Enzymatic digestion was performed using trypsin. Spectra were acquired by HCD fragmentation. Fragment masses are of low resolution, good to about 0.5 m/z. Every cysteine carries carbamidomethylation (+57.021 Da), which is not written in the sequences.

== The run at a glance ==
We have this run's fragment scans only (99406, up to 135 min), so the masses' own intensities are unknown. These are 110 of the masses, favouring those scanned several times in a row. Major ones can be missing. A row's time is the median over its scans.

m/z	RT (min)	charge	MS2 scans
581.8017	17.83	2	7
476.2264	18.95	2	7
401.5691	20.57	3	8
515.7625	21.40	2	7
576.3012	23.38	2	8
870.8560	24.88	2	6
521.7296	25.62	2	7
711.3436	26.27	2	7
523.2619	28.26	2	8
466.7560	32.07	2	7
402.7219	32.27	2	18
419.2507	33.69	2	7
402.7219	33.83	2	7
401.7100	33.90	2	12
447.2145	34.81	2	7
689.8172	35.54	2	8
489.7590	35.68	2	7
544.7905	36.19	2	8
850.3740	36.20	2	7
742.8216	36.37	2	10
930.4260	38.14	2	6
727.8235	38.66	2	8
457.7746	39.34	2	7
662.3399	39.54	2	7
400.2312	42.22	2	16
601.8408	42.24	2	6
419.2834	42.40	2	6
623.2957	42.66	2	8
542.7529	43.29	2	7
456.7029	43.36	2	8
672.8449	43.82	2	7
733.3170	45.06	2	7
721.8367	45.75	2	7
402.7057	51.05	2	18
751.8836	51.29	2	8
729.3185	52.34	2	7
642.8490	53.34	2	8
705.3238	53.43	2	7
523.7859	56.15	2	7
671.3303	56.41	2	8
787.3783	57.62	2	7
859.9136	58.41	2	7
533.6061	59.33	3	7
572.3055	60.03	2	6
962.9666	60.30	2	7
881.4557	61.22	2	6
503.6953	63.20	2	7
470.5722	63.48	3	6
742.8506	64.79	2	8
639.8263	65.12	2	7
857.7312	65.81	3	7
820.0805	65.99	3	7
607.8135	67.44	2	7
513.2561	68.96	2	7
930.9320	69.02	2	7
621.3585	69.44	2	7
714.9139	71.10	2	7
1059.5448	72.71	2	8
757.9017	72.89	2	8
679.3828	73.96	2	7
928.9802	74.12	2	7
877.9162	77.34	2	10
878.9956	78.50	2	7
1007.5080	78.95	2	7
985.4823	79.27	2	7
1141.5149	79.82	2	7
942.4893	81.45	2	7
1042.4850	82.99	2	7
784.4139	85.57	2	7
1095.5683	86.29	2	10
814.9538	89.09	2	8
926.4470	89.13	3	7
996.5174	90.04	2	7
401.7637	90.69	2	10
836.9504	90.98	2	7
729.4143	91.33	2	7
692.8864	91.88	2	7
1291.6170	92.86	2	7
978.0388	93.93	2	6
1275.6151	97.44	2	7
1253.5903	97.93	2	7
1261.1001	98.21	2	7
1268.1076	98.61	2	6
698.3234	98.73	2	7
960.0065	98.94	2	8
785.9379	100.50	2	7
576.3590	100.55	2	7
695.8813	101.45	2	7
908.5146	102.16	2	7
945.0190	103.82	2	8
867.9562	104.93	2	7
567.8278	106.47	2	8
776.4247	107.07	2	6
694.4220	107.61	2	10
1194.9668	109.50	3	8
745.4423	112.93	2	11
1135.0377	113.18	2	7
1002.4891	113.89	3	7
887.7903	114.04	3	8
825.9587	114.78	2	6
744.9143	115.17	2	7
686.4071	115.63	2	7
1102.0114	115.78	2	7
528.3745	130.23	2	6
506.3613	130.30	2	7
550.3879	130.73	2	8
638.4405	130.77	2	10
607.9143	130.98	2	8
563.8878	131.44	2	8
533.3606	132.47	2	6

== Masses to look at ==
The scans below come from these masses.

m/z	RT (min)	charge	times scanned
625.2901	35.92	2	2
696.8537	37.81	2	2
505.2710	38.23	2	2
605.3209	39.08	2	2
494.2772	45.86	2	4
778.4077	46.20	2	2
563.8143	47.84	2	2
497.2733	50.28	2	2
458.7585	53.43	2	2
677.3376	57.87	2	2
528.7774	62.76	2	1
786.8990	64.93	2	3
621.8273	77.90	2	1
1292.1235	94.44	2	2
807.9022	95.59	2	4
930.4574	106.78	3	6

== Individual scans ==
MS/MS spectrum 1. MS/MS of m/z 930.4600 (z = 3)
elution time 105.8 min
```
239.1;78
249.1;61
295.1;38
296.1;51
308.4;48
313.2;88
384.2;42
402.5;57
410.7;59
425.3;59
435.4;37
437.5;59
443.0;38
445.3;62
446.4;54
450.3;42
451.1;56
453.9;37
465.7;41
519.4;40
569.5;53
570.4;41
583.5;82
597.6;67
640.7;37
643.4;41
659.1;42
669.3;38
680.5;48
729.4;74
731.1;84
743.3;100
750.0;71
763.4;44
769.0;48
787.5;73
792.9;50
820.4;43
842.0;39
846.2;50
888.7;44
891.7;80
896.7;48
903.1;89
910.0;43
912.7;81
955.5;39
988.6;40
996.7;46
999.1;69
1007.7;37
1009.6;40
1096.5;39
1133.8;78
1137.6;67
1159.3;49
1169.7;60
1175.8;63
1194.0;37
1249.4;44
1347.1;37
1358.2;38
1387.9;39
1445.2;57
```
Match: unassigned

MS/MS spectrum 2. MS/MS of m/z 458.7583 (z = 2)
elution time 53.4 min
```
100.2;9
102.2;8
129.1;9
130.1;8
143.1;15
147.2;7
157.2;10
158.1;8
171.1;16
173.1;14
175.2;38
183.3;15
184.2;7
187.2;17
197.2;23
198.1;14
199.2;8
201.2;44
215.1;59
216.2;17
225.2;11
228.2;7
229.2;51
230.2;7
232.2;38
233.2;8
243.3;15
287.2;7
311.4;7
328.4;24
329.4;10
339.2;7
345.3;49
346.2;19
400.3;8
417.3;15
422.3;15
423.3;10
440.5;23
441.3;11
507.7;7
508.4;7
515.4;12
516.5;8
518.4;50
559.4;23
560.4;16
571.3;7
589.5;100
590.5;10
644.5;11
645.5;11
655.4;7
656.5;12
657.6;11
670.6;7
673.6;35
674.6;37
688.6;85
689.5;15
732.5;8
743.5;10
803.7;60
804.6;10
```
Match: LDVATLER - secure
Assignments:
mz,ion
589.5,y5
688.6,y6
803.7,y7
229.2,b2
518.4,y4
201.2,a2
175.2,y1
328.4,b3
689.5,y6 iso1
417.3,y3
804.6,y7 iso1
157.2,y1-H2O
590.5,y5 iso1
400.3,y3-NH3
670.6,y6-H2O
287.2,y2-NH3

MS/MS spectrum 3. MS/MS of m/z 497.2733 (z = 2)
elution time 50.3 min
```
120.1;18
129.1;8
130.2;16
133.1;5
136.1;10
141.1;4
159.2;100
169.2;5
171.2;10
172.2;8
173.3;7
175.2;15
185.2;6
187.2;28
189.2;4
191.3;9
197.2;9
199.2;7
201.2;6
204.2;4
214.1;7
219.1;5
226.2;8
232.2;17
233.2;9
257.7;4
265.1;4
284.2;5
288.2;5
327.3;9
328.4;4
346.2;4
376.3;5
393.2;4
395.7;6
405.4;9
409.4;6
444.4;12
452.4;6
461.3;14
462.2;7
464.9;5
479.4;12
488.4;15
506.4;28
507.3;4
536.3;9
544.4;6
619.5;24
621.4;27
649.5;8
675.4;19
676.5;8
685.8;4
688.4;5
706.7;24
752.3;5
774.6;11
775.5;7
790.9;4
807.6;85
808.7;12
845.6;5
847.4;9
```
Match: SVTSLTVMR - secure
Assignments:
mz,ion
159.2,a2
807.6,y7
187.2,b2
506.4,y4
619.5,y5
706.7,y6
175.2,y1
808.7,y7 iso1
405.4,y3
169.2,b2-H2O
507.3,y4 iso1

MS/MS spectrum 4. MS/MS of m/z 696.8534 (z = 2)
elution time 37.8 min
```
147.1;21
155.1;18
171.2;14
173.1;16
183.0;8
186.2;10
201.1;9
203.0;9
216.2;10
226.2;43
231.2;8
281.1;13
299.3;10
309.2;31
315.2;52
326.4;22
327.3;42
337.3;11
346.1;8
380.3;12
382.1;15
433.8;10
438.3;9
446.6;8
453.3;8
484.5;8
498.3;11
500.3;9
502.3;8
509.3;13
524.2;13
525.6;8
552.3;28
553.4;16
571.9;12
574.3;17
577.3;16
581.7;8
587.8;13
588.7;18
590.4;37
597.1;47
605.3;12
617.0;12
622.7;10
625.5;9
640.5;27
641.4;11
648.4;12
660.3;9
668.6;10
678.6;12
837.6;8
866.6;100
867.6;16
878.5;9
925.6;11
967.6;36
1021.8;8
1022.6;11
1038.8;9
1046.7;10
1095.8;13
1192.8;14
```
Match: EAPGATPEPEVPAK - secure
Assignments:
mz,ion
866.6,y8
315.2,y3
597.1,y12(2+)
327.3,a4
967.6,y9
640.5,y6
147.1,y1
173.1,a2
867.6,y8 iso1
1192.8,y12
1095.8,y11
509.3,b6-H2O
641.4,y6 iso1
337.3,b4-H2O
201.1,b2
1038.8,y10
484.5,y9(2+)

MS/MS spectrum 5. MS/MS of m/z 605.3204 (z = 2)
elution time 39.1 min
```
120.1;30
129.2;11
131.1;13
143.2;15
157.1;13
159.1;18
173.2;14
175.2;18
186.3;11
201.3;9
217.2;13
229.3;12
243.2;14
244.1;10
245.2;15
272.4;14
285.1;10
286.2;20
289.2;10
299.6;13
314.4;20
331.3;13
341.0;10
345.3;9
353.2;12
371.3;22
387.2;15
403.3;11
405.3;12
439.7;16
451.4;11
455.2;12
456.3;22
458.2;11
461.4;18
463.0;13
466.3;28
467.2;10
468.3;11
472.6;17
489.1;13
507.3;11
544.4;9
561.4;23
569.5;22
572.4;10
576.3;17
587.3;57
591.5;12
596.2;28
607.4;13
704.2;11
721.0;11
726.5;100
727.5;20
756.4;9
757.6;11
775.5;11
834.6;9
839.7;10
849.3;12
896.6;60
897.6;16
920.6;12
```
Match: GGAGAGLPGNSVPR - secure
Assignments:
mz,ion
726.5,y7
896.6,y9
466.3,b7-H2O
371.3,b6 or y3
727.5,y7 iso1
286.2,a5
314.4,b5
175.2,y1
897.6,y9 iso1
243.2,b4
272.4,y2
920.6,b12-H2O
186.3,b3
572.4,y5
467.2,b7-H2O iso1
839.7,y8

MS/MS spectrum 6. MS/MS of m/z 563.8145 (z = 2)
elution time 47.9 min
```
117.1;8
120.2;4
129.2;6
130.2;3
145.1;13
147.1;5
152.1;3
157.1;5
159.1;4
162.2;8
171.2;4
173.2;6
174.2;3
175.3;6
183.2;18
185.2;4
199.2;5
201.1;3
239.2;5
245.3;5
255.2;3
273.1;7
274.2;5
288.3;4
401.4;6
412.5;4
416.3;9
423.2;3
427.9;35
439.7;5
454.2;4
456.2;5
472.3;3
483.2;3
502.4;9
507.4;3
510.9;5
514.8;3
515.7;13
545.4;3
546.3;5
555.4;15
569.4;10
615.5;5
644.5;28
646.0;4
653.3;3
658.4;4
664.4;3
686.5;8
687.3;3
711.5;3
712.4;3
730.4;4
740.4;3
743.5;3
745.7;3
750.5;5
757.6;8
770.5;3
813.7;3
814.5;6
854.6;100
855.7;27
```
Match: SGQPIEVQIR - secure
Assignments:
mz,ion
854.6,y7
427.9,y7(2+)
644.5,y5
855.7,y7 iso1
145.1,b2
515.7,y4
416.3,y3
117.1,a2
757.6,y6
273.1,b3
175.3,y1
245.3,a3
288.3,y2
255.2,b3-H2O
711.5,b7

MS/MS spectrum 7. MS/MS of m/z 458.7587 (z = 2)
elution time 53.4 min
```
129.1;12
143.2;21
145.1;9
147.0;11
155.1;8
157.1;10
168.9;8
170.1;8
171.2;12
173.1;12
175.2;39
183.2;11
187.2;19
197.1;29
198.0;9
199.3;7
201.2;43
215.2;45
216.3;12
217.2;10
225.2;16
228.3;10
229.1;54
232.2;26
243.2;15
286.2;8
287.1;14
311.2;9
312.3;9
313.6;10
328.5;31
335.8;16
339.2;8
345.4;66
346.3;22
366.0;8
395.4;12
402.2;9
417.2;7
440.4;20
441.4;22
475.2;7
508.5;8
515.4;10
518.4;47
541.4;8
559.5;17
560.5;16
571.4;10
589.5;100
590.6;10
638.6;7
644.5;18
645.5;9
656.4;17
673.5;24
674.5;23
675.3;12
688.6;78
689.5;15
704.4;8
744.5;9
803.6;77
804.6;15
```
Same precursor as scan 2 and at about the same time. Shared peaks include that scan's b2, b3, y1, y3, y4, y5, y6 and y7.
Match: LDVATLER - secure
Assignments:
mz,ion
589.5,y5
688.6,y6
803.6,y7
229.1,b2
518.4,y4
201.2,a2
175.2,y1
328.5,b3
689.5,y6 iso1
804.6,y7 iso1
590.6,y5 iso1
571.4,y5-H2O
417.2,y3

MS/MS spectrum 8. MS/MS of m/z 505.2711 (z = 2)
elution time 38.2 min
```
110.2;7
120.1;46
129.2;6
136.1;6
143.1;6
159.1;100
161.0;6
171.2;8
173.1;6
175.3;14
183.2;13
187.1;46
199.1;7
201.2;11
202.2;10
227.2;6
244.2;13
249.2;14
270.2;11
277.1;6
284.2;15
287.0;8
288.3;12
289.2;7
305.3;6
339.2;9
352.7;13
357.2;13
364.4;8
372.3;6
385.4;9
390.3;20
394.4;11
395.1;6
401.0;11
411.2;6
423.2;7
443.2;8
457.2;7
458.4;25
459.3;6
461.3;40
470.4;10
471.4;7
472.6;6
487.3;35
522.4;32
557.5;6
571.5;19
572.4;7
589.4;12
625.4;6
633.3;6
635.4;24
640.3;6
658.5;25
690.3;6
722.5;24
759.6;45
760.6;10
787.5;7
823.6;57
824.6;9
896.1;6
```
Compared with scan 3, the neutral mass is about 16.00 Da heavier. Shared peaks include scan 3's b2 and y1. Moved by the same mass: scan 3's y4 to 522.4, y5 to 635.4, y6 to 722.5, y7 to 823.6.
Match: SVTSLTVM[+15.9949]R - secure
Assignments:
mz,ion
159.1,a2
823.6,y7
187.1,b2
522.4,y4
722.5,y6
635.4,y5
571.5,b6-H2O
175.3,y1
357.2,b4-H2O
288.3,b3
589.4,b6
270.2,b3-H2O
470.4,b5-H2O
824.6,y7 iso1
572.4,b6-H2O iso1
305.3,y2-NH3

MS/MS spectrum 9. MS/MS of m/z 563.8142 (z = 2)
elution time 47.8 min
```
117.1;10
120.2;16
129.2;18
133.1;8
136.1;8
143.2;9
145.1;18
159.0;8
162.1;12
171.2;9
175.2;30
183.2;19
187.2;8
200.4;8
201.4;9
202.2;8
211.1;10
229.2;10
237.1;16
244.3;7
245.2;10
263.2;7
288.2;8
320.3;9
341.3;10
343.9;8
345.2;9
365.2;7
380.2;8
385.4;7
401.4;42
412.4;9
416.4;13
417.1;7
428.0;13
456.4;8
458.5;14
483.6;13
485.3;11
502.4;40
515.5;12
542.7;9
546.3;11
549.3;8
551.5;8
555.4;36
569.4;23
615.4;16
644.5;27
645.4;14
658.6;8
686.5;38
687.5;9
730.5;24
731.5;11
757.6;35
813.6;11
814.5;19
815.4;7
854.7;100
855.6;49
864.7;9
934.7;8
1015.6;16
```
The same precursor as scan 6 and at about the same time. Recurring here: that scan's y1, y2, y3, y4, y5, y6, y7 and y7(2+).
Match: SGQPIEVQIR - secure
Assignments:
mz,ion
854.7,y7
855.6,y7 iso1
757.6,y6
175.2,y1
644.5,y5
145.1,b2
645.4,y5 iso1
416.4,y3
428.0,y7(2+)
515.5,y4
117.1,a2
245.2,a3
288.2,y2

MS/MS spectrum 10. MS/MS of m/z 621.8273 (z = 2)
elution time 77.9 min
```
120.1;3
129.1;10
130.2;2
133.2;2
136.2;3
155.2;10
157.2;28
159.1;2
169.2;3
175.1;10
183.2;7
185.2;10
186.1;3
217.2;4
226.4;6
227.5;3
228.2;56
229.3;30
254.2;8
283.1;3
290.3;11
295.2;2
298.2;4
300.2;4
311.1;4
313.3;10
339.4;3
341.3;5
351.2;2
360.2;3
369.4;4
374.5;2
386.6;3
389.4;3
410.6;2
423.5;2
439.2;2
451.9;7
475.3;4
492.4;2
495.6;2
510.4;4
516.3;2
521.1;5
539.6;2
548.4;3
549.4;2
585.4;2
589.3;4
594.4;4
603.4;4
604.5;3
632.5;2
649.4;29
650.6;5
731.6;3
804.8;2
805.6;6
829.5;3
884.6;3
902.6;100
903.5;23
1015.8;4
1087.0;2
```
Match: GVALPGVPFDDR - secure
Assignments:
mz,ion
902.6,y8
228.2,b3
649.4,y5
157.2,b2
903.5,y8 iso1
290.3,y2
313.3,a4
175.1,y1
129.1,a2
805.6,y7
341.3,b4
650.6,y5 iso1
594.4,b7
120.1,imm. F
884.6,y8-H2O
632.5,y5-NH3
495.6,b6

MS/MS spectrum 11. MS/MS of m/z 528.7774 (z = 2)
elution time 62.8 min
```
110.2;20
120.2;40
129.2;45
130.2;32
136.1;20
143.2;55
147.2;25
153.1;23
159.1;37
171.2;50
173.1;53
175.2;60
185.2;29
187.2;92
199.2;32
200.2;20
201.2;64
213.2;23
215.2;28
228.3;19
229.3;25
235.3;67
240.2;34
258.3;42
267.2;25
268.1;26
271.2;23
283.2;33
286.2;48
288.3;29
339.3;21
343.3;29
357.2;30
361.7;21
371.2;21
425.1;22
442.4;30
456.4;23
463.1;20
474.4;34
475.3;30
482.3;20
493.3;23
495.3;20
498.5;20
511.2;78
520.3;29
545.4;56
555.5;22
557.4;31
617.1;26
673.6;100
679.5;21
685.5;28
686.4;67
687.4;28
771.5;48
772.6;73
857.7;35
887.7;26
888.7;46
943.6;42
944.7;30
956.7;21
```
Match: ISGLGFSGYR - secure
Assignments:
mz,ion
686.4,y6
201.2,b2
175.2,y1
173.1,a2
258.3,b3
943.6,y9
120.2,imm. F
240.2,b3-H2O
557.4,b6-H2O
944.7,y9 iso1
343.3,a4
687.4,y6 iso1
371.2,b4
482.3,y4
136.1,imm. Y

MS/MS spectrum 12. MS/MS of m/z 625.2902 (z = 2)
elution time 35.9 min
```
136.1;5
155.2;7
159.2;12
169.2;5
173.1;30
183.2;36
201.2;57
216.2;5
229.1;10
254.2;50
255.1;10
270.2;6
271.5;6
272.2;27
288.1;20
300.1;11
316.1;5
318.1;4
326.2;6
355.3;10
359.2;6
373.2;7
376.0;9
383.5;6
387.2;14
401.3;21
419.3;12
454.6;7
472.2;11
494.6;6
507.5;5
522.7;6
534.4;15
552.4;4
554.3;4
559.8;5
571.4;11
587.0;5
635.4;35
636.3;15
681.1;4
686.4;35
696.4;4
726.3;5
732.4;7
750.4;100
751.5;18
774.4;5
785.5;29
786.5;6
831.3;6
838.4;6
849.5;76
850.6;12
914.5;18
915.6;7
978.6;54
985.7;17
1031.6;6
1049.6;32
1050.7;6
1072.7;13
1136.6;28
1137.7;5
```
Match: LSAEVDTDM[+15.9949]PR - favoured / LSAEVDTDMP[+15.9949]R - outside chance
Assignments (top candidate):
mz,ion
750.4,y6
849.5,y7
201.2,b2
978.6,y8
254.2,b3-H2O or y2-H2O
183.2,b2-H2O
635.4,y5
1049.6,y9
173.1,a2
1136.6,y10
272.2,y2 or b3
401.3,b4
751.5,y6 iso1
636.3,y5 iso1
534.4,y4
850.6,y7 iso1
419.3,y3
376.0,y6(2+)
732.4,y6-H2O
1050.7,y9 iso1
1031.6,y9-H2O
1137.7,y10 iso1

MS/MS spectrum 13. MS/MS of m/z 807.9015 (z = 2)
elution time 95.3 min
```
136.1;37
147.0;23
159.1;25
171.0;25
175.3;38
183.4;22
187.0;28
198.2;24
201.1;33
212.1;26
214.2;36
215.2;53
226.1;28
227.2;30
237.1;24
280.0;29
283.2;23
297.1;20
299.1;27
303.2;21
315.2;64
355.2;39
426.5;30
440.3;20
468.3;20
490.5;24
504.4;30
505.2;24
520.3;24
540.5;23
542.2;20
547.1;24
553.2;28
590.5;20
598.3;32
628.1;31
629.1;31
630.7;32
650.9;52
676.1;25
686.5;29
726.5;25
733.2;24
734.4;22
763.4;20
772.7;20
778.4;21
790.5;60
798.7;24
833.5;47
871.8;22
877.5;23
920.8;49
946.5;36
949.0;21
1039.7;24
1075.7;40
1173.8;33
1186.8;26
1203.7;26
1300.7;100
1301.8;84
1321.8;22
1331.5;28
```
Match: GGVTPQELVDDLSER - secure
Assignments:
mz,ion
1300.7,y11
1301.8,y11 iso1
315.2,b4
650.9,y11(2+)
833.5,y7
1075.7,y9
175.3,y1
946.5,y8
214.2,b3
504.4,y4
1203.7,y10
734.4,y6

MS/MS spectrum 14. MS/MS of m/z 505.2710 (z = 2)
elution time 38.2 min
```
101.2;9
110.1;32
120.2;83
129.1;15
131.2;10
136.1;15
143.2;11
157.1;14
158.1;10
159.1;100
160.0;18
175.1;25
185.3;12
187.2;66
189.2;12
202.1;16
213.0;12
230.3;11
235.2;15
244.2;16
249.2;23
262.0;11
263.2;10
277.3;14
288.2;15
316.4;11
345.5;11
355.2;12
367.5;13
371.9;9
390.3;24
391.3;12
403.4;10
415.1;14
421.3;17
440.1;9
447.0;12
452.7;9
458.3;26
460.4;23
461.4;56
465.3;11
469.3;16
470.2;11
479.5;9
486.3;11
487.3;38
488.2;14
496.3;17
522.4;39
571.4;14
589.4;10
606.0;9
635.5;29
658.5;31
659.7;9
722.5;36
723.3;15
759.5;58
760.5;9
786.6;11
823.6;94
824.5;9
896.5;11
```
Same precursor as scan 8 and at about the same time. Shared peaks include scan 8's b2, b3, b6, y1, y4, y5, y6 and y7.
Match: SVTSLTVM[+15.9949]R - secure
Assignments:
mz,ion
159.1,a2
823.6,y7
187.2,b2
522.4,y4
722.5,y6
635.5,y5
175.1,y1
421.3,y3
496.3,parent-H2O(2+)
288.2,b3
723.3,y6 iso1
571.4,b6-H2O
589.4,b6
824.5,y7 iso1

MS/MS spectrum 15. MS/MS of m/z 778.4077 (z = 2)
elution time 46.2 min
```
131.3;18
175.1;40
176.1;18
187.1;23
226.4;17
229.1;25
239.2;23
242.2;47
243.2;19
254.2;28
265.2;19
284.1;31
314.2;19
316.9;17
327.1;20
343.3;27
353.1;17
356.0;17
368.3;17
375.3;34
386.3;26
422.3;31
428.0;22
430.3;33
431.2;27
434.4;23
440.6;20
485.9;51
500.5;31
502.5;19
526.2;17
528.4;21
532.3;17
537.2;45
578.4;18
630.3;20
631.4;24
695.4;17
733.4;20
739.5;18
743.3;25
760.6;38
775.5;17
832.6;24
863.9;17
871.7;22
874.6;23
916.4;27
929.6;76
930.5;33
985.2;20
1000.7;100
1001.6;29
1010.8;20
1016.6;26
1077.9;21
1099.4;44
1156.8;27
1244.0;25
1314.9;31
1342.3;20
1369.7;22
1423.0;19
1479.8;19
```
Match: LQASGVAPQAEEVTR - secure
Assignments:
mz,ion
1000.7,y9
929.6,y8
242.2,b2
1099.4,y10
175.1,y1
375.3,y3
930.5,y8 iso1
1314.9,y13
1001.6,y9 iso1
1156.8,y11
832.6,y7
528.4,a6

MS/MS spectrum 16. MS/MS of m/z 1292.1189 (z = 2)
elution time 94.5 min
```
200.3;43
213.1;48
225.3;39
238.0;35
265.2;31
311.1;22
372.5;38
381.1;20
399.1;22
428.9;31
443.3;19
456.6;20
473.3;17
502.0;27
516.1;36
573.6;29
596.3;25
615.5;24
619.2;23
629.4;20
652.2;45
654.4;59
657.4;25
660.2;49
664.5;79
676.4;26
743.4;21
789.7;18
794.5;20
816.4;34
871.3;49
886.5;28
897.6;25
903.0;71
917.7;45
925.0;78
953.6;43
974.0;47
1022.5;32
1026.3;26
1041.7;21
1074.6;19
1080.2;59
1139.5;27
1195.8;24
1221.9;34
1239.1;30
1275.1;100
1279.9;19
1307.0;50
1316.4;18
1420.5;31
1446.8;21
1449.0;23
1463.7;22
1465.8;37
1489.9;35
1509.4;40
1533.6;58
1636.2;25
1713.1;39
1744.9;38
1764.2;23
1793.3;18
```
Match: no peptide assigned

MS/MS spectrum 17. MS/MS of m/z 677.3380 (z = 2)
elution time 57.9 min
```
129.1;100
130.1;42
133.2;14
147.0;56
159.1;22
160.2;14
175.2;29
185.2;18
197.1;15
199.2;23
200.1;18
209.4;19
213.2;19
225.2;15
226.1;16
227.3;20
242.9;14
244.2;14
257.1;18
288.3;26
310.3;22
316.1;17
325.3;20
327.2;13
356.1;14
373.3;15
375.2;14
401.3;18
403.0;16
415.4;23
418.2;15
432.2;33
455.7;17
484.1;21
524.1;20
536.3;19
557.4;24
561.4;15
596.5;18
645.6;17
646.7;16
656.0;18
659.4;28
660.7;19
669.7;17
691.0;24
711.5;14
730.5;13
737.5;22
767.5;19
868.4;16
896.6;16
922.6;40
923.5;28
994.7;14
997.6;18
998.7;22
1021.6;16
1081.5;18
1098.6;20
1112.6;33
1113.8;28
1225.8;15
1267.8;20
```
Match: KLDTEGYDWVK - secure
Assignments:
mz,ion
129.1,y1-H2O
147.0,y1
922.6,b8
432.2,y3
1112.6,y9
1113.8,y9 iso1
923.5,b8 iso1
415.4,y3-NH3
159.1,imm. W
767.5,y6
997.6,y8
896.6,y7
1225.8,y10
225.2,b2-NH3

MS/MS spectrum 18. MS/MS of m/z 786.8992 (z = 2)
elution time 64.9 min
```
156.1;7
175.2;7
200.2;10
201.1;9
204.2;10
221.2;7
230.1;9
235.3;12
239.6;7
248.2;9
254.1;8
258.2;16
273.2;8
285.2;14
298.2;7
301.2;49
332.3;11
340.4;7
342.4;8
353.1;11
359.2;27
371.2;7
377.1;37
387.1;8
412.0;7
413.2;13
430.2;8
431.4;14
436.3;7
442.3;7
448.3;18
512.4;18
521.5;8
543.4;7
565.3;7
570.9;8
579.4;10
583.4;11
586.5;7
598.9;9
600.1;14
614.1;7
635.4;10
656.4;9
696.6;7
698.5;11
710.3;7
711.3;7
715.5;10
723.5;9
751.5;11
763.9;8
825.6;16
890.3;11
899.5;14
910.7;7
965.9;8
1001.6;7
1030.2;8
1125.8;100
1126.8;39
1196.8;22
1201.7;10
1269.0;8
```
Match: FTQAPELGDAIEPGK - secure
Assignments:
mz,ion
1125.8,y11
301.2,y3
1126.8,y11 iso1
377.1,b3
359.2,b3-H2O
1196.8,y12
448.3,b4
899.5,y9
431.4,b4-NH3
413.2,y4-NH3
204.2,y2
656.4,b6-H2O
598.9,y12(2+)
430.2,y4 or b4-H2O
543.4,y5
221.2,a2

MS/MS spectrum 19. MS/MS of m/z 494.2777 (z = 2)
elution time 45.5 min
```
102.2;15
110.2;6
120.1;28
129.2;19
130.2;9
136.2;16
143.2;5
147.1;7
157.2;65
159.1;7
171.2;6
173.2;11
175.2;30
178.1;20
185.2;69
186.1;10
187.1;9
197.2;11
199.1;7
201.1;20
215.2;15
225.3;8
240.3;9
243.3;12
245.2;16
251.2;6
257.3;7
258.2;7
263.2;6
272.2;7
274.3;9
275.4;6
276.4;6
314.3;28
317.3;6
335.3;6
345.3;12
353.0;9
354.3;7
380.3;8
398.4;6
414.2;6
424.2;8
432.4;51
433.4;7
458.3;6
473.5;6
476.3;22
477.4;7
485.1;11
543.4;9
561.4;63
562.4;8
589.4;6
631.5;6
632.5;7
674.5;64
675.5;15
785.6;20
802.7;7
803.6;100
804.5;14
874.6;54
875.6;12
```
Match: LAELESAVR - secure
Assignments:
mz,ion
803.6,y7
185.2,b2
157.2,a2
674.5,y6
561.4,y5
874.6,y8
432.4,y4
175.2,y1
314.3,b3
785.6,y7-H2O or a8
675.5,y6 iso1
804.5,y7 iso1
345.3,y3
875.6,y8 iso1
543.4,y5-H2O
274.3,y2
562.4,y5 iso1
257.3,y2-NH3
433.4,y4 iso1

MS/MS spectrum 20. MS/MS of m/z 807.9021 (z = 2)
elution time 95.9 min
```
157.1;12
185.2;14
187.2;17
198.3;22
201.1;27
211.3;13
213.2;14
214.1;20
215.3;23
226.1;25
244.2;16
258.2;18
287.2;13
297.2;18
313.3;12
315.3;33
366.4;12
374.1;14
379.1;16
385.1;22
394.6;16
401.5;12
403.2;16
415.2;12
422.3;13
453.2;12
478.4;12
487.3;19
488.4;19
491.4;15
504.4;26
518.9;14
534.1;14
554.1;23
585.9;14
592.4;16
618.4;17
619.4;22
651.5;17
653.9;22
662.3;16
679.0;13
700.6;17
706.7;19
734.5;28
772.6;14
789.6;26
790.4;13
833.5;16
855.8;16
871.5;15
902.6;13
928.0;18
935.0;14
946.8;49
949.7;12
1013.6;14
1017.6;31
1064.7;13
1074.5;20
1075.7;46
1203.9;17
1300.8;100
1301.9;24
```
Same precursor as scan 13. Recurring here: that scan's b4, y4, y6, y7, y8, y9, y10 and y11.
Match: GGVTPQELVDDLSER - secure
Assignments:
mz,ion
1300.8,y11
946.8,y8
1075.7,y9
315.3,b4
734.5,y6
504.4,y4
1301.9,y11 iso1
619.4,y5
214.1,b3
297.2,b4-H2O
1203.9,y10
833.5,y7
287.2,a4 or y2-NH3

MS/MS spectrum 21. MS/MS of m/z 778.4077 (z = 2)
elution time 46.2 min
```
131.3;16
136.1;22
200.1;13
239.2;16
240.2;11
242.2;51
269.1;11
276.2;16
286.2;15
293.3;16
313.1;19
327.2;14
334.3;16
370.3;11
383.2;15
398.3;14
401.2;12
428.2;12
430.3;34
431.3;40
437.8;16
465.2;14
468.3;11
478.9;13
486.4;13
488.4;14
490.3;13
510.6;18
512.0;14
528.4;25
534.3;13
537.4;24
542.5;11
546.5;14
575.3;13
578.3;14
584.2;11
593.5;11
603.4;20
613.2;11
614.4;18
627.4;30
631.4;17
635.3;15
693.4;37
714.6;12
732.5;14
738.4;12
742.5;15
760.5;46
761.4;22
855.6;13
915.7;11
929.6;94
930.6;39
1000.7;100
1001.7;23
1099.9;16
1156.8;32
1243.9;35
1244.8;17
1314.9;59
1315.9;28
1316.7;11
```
The same precursor as scan 15 and at about the same time. Shared peaks include scan 15's b2, y8, y9, y10, y11 and y13.
Match: LQASGVAPQAEEVTR - secure
Assignments:
mz,ion
1000.7,y9
929.6,y8
1314.9,y13
242.2,b2
930.6,y8 iso1
1243.9,y12
1156.8,y11
627.4,b7
1315.9,y13 iso1
528.4,a6
1001.7,y9 iso1
313.1,b3
1244.8,y12 iso1
1099.9,y10
276.2,y2
383.2,b4-NH3
486.4,y4-H2O

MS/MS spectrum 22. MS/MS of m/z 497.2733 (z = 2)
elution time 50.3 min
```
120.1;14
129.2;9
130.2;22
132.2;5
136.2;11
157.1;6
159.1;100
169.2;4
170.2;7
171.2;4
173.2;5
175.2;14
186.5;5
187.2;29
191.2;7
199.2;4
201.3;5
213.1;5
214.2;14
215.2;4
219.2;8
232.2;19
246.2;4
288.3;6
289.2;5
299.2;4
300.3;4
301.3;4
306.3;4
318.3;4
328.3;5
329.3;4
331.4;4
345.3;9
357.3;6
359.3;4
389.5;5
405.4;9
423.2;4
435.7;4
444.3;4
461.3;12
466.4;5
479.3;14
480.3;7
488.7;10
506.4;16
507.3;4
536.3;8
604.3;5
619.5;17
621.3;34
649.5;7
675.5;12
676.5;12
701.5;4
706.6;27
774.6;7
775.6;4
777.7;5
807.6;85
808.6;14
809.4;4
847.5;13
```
The same precursor as scan 3 and at about the same time. The peaks in common include scan 3's b2, y1, y3, y4, y5, y6 and y7.
Match: SVTSLTVMR - secure
Assignments:
mz,ion
159.1,a2
807.6,y7
187.2,b2
706.6,y6
619.5,y5
506.4,y4
808.6,y7 iso1
175.2,y1
488.7,parent-H2O(2+)
405.4,y3
357.3,b4-H2O
169.2,b2-H2O
507.3,y4 iso1
306.3,y2

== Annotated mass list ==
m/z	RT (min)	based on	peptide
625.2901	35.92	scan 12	LSAEVDTDM[+15.9949]PR (site uncertain)
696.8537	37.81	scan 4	EAPGATPEPEVPAK
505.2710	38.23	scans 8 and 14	SVTSLTVM[+15.9949]R
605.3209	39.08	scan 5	GGAGAGLPGNSVPR
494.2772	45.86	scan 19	LAELESAVR
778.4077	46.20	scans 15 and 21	LQASGVAPQAEEVTR
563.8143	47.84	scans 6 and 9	SGQPIEVQIR
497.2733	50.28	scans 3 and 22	SVTSLTVMR
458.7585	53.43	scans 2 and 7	LDVATLER
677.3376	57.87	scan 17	KLDTEGYDWVK
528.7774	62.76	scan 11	ISGLGFSGYR
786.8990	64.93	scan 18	FTQAPELGDAIEPGK
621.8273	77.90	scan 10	GVALPGVPFDDR
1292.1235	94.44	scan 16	unknown
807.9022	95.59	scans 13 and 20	GGVTPQELVDDLSER
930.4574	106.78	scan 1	unknown